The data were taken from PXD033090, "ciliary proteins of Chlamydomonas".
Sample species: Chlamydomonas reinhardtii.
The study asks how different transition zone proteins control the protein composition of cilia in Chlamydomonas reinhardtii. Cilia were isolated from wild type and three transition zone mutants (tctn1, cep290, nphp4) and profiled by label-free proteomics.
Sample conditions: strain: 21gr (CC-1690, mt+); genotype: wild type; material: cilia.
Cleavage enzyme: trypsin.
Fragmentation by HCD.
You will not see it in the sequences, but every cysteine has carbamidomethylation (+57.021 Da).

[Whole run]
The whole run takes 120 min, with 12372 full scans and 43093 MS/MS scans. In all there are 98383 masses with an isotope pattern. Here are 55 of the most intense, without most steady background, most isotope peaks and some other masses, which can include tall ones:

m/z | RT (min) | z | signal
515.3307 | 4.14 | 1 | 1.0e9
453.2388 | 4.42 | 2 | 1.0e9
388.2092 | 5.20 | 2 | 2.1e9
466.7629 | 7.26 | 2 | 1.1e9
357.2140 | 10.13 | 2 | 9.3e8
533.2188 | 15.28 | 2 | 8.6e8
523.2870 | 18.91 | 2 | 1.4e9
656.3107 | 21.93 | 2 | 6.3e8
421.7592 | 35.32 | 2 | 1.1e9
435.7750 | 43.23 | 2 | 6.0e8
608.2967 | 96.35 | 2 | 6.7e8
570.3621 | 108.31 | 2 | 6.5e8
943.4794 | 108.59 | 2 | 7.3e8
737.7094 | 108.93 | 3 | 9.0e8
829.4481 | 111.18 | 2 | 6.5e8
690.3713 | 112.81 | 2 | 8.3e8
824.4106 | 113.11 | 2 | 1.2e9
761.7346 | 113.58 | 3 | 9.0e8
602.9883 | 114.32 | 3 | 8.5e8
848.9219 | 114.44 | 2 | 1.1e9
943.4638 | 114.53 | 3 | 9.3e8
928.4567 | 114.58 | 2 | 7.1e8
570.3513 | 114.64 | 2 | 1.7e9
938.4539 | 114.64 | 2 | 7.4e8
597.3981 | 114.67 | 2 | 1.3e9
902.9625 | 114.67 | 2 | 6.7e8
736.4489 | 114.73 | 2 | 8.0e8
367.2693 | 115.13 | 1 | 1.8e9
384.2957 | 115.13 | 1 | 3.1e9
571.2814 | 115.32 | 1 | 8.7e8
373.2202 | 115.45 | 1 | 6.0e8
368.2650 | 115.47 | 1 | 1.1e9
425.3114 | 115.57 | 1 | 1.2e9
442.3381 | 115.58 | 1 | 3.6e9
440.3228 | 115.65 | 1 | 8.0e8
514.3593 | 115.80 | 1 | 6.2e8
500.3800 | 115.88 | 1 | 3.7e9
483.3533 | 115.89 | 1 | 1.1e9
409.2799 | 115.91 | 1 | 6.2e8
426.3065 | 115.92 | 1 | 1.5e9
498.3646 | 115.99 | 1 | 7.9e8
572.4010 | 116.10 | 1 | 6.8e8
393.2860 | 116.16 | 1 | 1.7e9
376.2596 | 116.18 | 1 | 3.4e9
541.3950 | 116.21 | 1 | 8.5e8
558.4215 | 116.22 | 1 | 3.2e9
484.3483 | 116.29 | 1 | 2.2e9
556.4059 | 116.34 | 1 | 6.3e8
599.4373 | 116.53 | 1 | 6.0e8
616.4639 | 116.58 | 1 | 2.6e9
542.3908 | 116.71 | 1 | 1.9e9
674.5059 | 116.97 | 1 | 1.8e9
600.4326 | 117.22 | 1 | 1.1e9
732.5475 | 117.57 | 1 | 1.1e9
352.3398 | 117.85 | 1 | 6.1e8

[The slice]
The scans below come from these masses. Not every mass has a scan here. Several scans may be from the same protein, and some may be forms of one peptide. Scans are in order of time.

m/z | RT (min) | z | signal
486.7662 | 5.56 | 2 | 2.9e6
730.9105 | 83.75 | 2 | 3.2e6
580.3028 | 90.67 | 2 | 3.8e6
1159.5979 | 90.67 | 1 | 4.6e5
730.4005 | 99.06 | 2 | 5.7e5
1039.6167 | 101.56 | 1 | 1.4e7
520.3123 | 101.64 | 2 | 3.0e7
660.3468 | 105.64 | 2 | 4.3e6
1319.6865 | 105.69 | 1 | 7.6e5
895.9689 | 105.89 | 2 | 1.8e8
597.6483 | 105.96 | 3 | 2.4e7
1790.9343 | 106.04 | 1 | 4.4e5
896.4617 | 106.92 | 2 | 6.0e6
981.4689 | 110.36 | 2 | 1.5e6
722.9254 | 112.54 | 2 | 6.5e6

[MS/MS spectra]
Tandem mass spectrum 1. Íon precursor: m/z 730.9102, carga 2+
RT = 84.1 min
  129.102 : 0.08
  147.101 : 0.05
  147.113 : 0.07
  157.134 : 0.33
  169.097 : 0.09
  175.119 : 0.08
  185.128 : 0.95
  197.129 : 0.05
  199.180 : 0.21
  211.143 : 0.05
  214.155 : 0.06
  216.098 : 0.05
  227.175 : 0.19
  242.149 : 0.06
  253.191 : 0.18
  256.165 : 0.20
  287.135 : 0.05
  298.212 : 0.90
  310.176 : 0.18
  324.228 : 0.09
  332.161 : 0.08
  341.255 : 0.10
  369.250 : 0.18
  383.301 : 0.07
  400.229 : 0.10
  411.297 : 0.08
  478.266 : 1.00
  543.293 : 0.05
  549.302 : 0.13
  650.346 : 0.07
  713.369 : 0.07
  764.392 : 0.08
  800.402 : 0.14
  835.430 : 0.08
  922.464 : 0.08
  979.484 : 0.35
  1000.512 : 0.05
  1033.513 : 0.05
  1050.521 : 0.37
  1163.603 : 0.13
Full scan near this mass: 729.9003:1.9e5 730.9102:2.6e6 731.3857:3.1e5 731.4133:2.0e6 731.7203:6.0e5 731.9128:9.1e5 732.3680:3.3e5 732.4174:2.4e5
Identified fragments: {"129.102": "y1-H2O", "147.113": "y1", "157.134": "a2", "169.097": "internal AP", "185.128": "b2", "199.180": "internal LL-CO", "216.098": "internal NT", "227.175": "internal LL", "242.149": "internal LAG", "287.135": "internal ANT", "298.212": "b3", "310.176": "y2", "332.161": "internal PAY", "383.301": "a4", "411.297": "b4", "478.266": "y4", "549.302": "y5", "650.346": "y6", "764.392": "y7", "835.430": "y8", "922.464": "y9", "979.484": "y10", "1050.521": "y11", "1163.603": "y12"}
What it could be:
- ALLLAGSANTAPAYK - 99%

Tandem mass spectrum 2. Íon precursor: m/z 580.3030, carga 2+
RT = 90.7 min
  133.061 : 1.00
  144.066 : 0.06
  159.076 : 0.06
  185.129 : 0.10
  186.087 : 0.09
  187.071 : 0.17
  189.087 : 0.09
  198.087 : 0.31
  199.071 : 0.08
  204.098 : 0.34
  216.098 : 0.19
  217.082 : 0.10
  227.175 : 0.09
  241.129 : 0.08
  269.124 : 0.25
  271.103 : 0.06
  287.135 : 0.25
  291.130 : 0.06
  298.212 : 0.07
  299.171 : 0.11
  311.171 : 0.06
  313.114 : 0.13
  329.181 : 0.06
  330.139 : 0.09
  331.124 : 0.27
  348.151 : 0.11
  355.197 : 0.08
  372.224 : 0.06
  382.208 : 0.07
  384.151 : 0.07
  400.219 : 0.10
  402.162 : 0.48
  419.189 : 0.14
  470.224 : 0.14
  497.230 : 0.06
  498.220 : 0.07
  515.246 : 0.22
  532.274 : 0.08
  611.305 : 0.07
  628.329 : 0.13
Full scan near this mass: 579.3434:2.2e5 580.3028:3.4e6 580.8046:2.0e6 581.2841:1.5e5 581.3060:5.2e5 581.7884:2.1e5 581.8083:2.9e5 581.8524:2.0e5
Identified fragments: {"133.061": "y1", "159.076": "internal SA", "185.129": "internal AL", "186.087": "y2-H2O", "187.071": "y2-NH3", "189.087": "a2", "198.087": "internal TN-H2O", "199.071": "b2-H2O", "204.098": "y2", "216.098": "internal TN", "217.082": "b2", "227.175": "internal LL", "269.124": "internal TNA-H2O", "287.135": "internal TNA", "291.130": "y3", "298.212": "internal ALL", "299.171": "internal NAL", "313.114": "b3-H2O", "329.181": "internal LAGS", "330.139": "y4-H2O", "331.124": "b3", "348.151": "y4", "384.151": "b4-H2O", "400.219": "internal TNAL", "402.162": "b4", "419.189": "y5", "497.230": "b5-H2O", "498.220": "b5-NH3", "515.246": "b5", "532.274": "y6", "611.305": "b6-NH3", "628.329": "b6"}
What it could be:
- DTNALLLAGSAN - 99%

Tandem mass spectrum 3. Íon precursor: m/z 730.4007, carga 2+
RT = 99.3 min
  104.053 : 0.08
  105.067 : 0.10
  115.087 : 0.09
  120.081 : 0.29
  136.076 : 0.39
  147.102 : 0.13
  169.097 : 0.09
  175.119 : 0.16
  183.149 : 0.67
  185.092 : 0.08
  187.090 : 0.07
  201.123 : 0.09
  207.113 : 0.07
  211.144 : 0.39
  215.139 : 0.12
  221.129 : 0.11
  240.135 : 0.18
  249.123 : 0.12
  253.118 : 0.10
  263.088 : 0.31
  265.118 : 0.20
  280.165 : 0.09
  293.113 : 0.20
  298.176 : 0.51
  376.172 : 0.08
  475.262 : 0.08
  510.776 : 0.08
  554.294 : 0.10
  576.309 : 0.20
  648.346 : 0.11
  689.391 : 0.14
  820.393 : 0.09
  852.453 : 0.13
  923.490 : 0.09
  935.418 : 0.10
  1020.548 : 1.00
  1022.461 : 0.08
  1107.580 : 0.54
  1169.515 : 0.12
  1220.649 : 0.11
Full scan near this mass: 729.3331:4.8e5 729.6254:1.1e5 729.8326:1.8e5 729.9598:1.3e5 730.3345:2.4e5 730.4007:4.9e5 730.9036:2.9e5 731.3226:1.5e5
Identified fragments: {"115.087": "a2", "136.076": "immonium Y", "169.097": "internal AP", "175.119": "y1", "183.149": "internal PI-CO", "185.092": "internal SP", "201.123": "internal IS", "211.144": "internal PI", "215.139": "internal LT", "240.135": "b3", "280.165": "internal PIS-H2O", "298.176": "internal PIS", "475.262": "y5", "510.776": "y10^2+", "554.294": "y11^2+", "576.309": "y6", "689.391": "y7", "852.453": "y8", "923.490": "y9", "1020.548": "y10", "1107.580": "y11", "1220.649": "y12"}
What it could be:
- AAPISPAYLTSAAAR - 99%

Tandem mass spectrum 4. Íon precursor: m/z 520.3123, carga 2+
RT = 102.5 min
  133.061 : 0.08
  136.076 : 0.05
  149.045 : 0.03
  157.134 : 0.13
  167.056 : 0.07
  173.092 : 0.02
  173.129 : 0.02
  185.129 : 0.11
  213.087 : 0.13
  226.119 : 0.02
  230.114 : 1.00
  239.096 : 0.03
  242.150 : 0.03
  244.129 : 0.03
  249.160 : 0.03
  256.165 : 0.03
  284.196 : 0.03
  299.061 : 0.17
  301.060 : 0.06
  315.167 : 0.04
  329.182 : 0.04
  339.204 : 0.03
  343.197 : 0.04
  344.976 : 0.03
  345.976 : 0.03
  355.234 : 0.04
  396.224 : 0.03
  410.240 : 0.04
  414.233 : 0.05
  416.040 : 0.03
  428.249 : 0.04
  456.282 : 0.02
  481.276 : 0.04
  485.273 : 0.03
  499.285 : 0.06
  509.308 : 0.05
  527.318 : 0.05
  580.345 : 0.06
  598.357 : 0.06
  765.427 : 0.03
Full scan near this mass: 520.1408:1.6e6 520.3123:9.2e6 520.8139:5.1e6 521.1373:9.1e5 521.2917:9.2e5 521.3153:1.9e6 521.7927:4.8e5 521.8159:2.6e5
Identified fragments: {"133.061": "y1", "157.134": "a2", "173.092": "internal AT", "185.129": "b2", "213.087": "y2-NH3", "226.119": "internal ATA-H2O", "230.114": "y2", "242.150": "internal AAV", "244.129": "internal ATA", "256.165": "b3", "284.196": "internal AVI", "315.167": "internal ATAA", "329.182": "y3", "339.204": "b4-H2O", "343.197": "internal TAAV", "355.234": "internal AAVI", "410.240": "b5-H2O", "428.249": "b5", "481.276": "b6-H2O", "499.285": "b6", "580.345": "b7-H2O", "598.357": "b7"}
What it could be:
- ALATAAVIVPN - 99%

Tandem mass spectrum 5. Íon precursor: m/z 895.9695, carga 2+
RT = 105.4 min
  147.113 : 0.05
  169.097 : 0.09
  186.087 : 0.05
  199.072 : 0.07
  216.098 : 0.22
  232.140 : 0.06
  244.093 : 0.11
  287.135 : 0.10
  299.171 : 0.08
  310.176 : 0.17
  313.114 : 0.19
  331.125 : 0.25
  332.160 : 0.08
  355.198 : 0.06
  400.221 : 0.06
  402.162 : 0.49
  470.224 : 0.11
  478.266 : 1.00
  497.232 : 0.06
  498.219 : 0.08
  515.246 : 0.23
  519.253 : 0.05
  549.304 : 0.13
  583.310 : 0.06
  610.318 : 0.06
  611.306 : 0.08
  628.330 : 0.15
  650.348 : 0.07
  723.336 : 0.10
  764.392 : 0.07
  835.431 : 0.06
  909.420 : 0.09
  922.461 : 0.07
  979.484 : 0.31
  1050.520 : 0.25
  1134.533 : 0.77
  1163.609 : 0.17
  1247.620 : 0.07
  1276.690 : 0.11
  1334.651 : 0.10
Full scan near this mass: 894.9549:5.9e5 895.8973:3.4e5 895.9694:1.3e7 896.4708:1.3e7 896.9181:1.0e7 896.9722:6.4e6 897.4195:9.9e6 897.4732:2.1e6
Against scan 1, this peptide measures about 330.12 Da heavier. Recurring here: scan 1's y5, y6, y7, y8, y9, y10, y11 and y12. Shifted by that mass: that scan's b2 to 515.246 (b5 here), b3 to 628.330 (b6 here).
Identified fragments: {"147.113": "y1", "169.097": "internal AP", "186.087": "internal NA", "199.072": "b2-H2O", "287.135": "internal TNA", "299.171": "internal NAL", "310.176": "y2", "313.114": "b3-H2O", "331.125": "b3", "332.160": "internal PAY", "400.221": "internal TNAL", "402.162": "b4", "478.266": "y4", "497.232": "b5-H2O", "498.219": "b5-NH3", "515.246": "b5", "549.304": "y5", "610.318": "b6-H2O", "611.306": "b6-NH3", "628.330": "b6", "650.348": "y6", "764.392": "y7", "835.431": "y8", "922.461": "y9", "979.484": "y10", "1050.520": "y11", "1163.609": "y12", "1276.690": "y13"}
What it could be:
- DTNALLLAGSANTAPAYK - 99%
Apparently also in the isolation window: SQNESLPQWGFGTEGR (2+), giving b2 216.098, y2 232.140, y5 519.253, y8 909.420, y10 1134.533, y11 1247.620, y12 1334.651

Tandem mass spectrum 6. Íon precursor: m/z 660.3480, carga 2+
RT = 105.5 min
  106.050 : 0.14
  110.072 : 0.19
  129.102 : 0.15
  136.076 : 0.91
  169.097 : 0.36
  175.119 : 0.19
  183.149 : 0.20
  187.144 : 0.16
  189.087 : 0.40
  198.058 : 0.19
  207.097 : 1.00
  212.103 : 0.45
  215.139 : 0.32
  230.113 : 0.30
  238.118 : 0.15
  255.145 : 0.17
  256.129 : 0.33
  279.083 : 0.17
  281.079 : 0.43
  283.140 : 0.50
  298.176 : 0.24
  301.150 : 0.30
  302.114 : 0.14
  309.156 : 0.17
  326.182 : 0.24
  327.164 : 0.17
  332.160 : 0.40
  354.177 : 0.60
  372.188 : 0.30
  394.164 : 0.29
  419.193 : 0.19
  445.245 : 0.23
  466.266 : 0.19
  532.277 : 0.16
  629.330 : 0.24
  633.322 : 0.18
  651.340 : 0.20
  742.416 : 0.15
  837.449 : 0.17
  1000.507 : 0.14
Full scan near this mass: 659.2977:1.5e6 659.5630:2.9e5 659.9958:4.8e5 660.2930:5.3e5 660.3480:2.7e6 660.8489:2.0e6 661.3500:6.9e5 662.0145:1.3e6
Identified fragments: {"106.050": "y1", "136.076": "immonium Y", "169.097": "internal AP", "187.144": "internal LT-CO", "189.087": "y2-H2O", "207.097": "y2", "212.103": "b3-H2O", "215.139": "internal LT", "230.113": "b3", "238.118": "internal SPA-H2O", "256.129": "internal SPA", "283.140": "b4-H2O", "298.176": "internal PIS", "301.150": "b4", "332.160": "internal PAY", "354.177": "b5-H2O", "372.188": "b5", "419.193": "internal SPAY", "445.245": "internal PAYL", "466.266": "internal PISPA", "629.330": "internal PISPAY", "633.322": "y6-H2O", "651.340": "y6", "837.449": "b10", "1000.507": "b11"}
What it could be:
- AGTAAPISPAYLTS - 99%

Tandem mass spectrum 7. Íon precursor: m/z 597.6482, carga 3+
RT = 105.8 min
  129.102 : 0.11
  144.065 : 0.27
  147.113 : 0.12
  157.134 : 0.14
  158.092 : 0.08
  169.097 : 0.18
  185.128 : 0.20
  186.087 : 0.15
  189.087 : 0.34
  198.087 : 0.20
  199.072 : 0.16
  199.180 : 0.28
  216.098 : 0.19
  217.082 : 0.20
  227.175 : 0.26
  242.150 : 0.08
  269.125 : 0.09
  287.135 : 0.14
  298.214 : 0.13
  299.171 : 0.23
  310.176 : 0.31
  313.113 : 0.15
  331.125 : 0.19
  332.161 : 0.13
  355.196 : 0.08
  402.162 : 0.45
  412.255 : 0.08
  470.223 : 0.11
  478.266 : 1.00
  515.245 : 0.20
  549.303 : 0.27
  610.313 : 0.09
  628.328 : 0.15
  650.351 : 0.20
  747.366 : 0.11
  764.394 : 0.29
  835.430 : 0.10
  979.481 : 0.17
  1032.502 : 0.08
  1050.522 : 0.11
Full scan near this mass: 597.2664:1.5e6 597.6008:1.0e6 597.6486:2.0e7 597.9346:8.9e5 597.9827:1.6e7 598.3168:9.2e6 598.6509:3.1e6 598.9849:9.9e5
The same neutral mass as scan 5, in a different charge state and at about the same time. Recurring here: that scan's y2, y4, y5, y6, y7, y8, y10 and y11.
Identified fragments: {"129.102": "y1-H2O", "147.113": "y1", "157.134": "internal AL-CO", "158.092": "internal NA-CO", "169.097": "internal AP", "185.128": "internal AL", "186.087": "internal NA", "189.087": "a2", "198.087": "internal TN-H2O", "199.072": "b2-H2O", "199.180": "internal LL-CO", "216.098": "internal TN", "217.082": "b2", "227.175": "internal LL", "242.150": "internal LAG", "269.125": "internal TNA-H2O", "287.135": "internal TNA", "298.214": "internal ALL", "299.171": "internal NAL", "310.176": "y2", "313.113": "b3-H2O", "331.125": "b3", "332.161": "internal PAY", "402.162": "b4", "412.255": "internal NALL", "478.266": "y4", "515.245": "b5", "549.303": "y5", "610.313": "b6-H2O", "628.328": "b6", "650.351": "y6", "747.366": "y7-NH3", "764.394": "y7", "835.430": "y8", "979.481": "y10", "1032.502": "y11-H2O", "1050.522": "y11"}
What it could be:
- DTNALLLAGSANTAPAYK - 99%

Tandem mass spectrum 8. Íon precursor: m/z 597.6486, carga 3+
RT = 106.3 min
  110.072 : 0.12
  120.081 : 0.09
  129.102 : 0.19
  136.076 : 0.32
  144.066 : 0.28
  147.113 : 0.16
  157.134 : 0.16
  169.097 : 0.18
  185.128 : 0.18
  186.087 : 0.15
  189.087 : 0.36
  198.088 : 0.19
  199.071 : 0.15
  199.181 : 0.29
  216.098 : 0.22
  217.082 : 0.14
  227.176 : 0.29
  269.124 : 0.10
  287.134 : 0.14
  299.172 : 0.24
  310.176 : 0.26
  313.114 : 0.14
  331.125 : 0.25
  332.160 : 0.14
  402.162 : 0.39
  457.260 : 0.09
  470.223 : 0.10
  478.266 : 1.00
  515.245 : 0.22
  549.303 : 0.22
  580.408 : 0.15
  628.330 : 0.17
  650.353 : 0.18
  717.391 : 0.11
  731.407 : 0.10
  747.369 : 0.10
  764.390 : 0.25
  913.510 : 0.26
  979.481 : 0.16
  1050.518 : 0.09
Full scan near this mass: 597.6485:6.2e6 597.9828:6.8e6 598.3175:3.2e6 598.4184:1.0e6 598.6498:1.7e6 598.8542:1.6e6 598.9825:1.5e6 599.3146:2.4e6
The same neutral mass as scan 5, in a different charge state. The peaks in common include scan 5's y1, y2, y4, y5, y6, y7, y10 and y11.
Identified fragments: {"129.102": "y1-H2O", "136.076": "immonium Y", "147.113": "y1", "157.134": "internal AL-CO", "169.097": "internal AP", "185.128": "internal AL", "186.087": "internal NA", "189.087": "a2", "198.088": "internal TN-H2O", "199.071": "b2-H2O", "199.181": "internal LL-CO", "216.098": "internal TN", "217.082": "b2", "227.176": "internal LL", "269.124": "internal TNA-H2O", "287.134": "internal TNA", "299.172": "internal NAL", "310.176": "y2", "313.114": "b3-H2O", "331.125": "b3", "332.160": "internal PAY", "402.162": "b4", "478.266": "y4", "515.245": "b5", "549.303": "y5", "628.330": "b6", "650.353": "y6", "747.369": "y7-NH3", "764.390": "y7", "979.481": "y10", "1050.518": "y11"}
What it could be:
- DTNALLLAGSANTAPAYK - 99%

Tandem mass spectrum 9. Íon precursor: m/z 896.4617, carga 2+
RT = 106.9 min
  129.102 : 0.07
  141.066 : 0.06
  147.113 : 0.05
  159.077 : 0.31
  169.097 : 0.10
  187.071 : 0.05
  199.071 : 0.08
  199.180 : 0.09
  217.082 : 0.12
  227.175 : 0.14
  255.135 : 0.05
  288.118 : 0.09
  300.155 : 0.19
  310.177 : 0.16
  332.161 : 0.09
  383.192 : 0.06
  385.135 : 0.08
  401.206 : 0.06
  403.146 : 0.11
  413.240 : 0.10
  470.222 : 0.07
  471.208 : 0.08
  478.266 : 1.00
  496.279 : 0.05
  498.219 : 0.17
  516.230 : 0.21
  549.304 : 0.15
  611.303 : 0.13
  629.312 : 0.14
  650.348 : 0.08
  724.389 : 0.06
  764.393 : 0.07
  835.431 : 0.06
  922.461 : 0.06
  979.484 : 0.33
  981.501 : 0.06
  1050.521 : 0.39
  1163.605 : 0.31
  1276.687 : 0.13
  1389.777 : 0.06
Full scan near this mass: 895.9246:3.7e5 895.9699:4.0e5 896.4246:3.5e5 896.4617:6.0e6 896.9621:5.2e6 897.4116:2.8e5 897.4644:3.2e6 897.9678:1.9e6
Compared with scan 5, the neutral mass is about 0.98 Da heavier. Shared peaks include scan 5's y6, y7, y8, y9, y10, y11, y12 and y13. Moved by the same mass: that scan's b4 to 403.146, b5 to 516.230, b6 to 629.312.
Identified fragments: {"129.102": "y1-H2O", "141.066": "internal SA-H2O", "147.113": "y1", "159.077": "internal SA", "169.097": "internal AP", "187.071": "internal N(deam)A", "199.071": "b2-H2O", "199.180": "internal LL-CO", "217.082": "b2", "227.175": "internal LL", "288.118": "internal TN(deam)A", "300.155": "internal N(deam)AL", "310.177": "y2", "332.161": "internal PAY", "385.135": "b4-H2O", "401.206": "internal TN(deam)AL", "403.146": "b4", "413.240": "internal N(deam)ALL", "478.266": "y4", "498.219": "b5-H2O", "516.230": "b5", "549.304": "y5", "611.303": "b6-H2O", "629.312": "b6", "650.348": "y6", "724.389": "b7-H2O", "764.393": "y7", "835.431": "y8", "922.461": "y9", "979.484": "y10", "1050.521": "y11", "1163.605": "y12", "1276.687": "y13", "1389.777": "y14"}
What it could be:
- DTN(deam)ALLLAGSANTAPAYK - 98%

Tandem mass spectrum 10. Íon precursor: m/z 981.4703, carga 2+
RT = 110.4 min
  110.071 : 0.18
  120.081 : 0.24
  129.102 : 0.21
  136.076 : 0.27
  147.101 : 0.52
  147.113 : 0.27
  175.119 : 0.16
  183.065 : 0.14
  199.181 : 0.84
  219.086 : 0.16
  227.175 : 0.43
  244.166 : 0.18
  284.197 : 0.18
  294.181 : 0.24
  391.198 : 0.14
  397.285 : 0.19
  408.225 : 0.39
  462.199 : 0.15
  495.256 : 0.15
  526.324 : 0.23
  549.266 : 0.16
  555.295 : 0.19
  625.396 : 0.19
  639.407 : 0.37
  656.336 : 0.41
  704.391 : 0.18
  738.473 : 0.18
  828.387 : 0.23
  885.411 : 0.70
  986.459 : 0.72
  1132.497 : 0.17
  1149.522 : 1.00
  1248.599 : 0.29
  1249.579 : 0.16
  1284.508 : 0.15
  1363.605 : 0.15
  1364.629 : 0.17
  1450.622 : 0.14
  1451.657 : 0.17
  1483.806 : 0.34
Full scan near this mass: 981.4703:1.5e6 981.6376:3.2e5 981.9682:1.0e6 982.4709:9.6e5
Identified fragments: {"120.081": "immonium F", "129.102": "y1-H2O", "136.076": "immonium Y", "147.113": "y1", "199.181": "a2", "227.175": "b2", "284.197": "b3", "294.181": "y2", "391.198": "y3-NH3", "408.225": "y3", "495.256": "b5-NH3", "555.295": "y4", "656.336": "y5", "828.387": "y7", "885.411": "y8", "986.459": "y9", "1132.497": "y10-NH3", "1149.522": "y10", "1248.599": "y11", "1363.605": "y12"}
What it could be:
- LLGNNSDVYTGGDTFNFK - 99%

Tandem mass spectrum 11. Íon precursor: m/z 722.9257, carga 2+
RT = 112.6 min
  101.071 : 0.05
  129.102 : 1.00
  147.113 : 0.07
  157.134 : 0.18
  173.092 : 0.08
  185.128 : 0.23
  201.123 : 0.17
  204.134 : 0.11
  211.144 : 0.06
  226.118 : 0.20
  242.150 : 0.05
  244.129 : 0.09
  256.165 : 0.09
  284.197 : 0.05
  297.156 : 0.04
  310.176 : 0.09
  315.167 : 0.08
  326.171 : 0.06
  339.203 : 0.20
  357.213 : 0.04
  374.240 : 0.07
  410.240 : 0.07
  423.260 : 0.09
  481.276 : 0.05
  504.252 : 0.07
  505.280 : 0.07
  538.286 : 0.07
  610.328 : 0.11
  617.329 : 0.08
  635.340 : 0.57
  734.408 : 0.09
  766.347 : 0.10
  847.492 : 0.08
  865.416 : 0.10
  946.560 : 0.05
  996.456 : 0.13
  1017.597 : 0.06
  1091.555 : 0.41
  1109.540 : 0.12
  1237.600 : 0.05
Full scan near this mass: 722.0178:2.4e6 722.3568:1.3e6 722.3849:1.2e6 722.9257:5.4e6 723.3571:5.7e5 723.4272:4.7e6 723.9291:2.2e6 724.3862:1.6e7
Against scan 4, this peptide measures about 405.23 Da heavier. Shared peaks include scan 4's b2 and b3. Moved by the same mass: scan 4's y1 to 538.286 (y4 here), y2 to 635.340 (y5 here), y3 to 734.408 (y6 here).
Identified fragments: {"129.102": "y1-H2O", "147.113": "y1", "157.134": "a2", "185.128": "b2", "226.118": "internal ATA-H2O", "242.150": "internal AAV", "244.129": "internal ATA", "256.165": "b3", "284.197": "internal AVI", "310.176": "y2", "315.167": "internal ATAA", "326.171": "internal PN(deam)L", "339.203": "b4-H2O", "357.213": "b4", "410.240": "b5-H2O", "423.260": "y3", "481.276": "b6-H2O", "538.286": "y4", "635.340": "y5", "734.408": "y6", "847.492": "y7", "946.560": "y8", "1017.597": "y9"}
What it could be:
- ALATAAVIVPN(deam)LYK - 99%

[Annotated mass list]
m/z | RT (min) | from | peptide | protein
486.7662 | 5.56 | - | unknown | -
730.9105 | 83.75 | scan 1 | ALLLAGSANTAPAYK | Uncharacterized protein (A0A2K3DCH9)
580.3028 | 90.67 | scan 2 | DTNALLLAGSAN | Uncharacterized protein (A0A2K3DCH9)
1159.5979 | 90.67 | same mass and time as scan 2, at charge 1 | DTNALLLAGSAN | Uncharacterized protein (A0A2K3DCH9)
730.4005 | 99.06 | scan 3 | AAPISPAYLTSAAAR | Uncharacterized protein (A0A2K3DCH9)
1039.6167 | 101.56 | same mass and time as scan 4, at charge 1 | ALATAAVIVPN | Uncharacterized protein (A0A2K3DCH9)
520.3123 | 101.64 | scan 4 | ALATAAVIVPN | Uncharacterized protein (A0A2K3DCH9)
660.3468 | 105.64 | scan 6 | AGTAAPISPAYLTS | Uncharacterized protein (A0A2K3DCH9)
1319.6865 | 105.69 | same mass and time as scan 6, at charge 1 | AGTAAPISPAYLTS | Uncharacterized protein (A0A2K3DCH9)
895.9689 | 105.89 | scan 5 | DTNALLLAGSANTAPAYK | Uncharacterized protein (A0A2K3DCH9)
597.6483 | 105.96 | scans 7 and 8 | DTNALLLAGSANTAPAYK | Uncharacterized protein (A0A2K3DCH9)
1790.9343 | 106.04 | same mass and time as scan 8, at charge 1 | DTNALLLAGSANTAPAYK | Uncharacterized protein (A0A2K3DCH9)
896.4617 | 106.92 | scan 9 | DTN(deam)ALLLAGSANTAPAYK | Uncharacterized protein (A0A2K3DCH9)
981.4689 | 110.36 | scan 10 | LLGNNSDVYTGGDTFNFK | Uncharacterized protein (A0A2K3DCH9)
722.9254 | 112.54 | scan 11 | ALATAAVIVPN(deam)LYK | Uncharacterized protein (A0A2K3DCH9)

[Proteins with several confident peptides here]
- Scans 1, 2, 3, 4, 5, 6, 7, 8, 9, 10 and 11: 8 peptides of Uncharacterized protein (CHLRE_09g392867v5, A0A2K3DCH9). These scans cover residues 1210-1259 and 1355-1372 of its 4389 residues.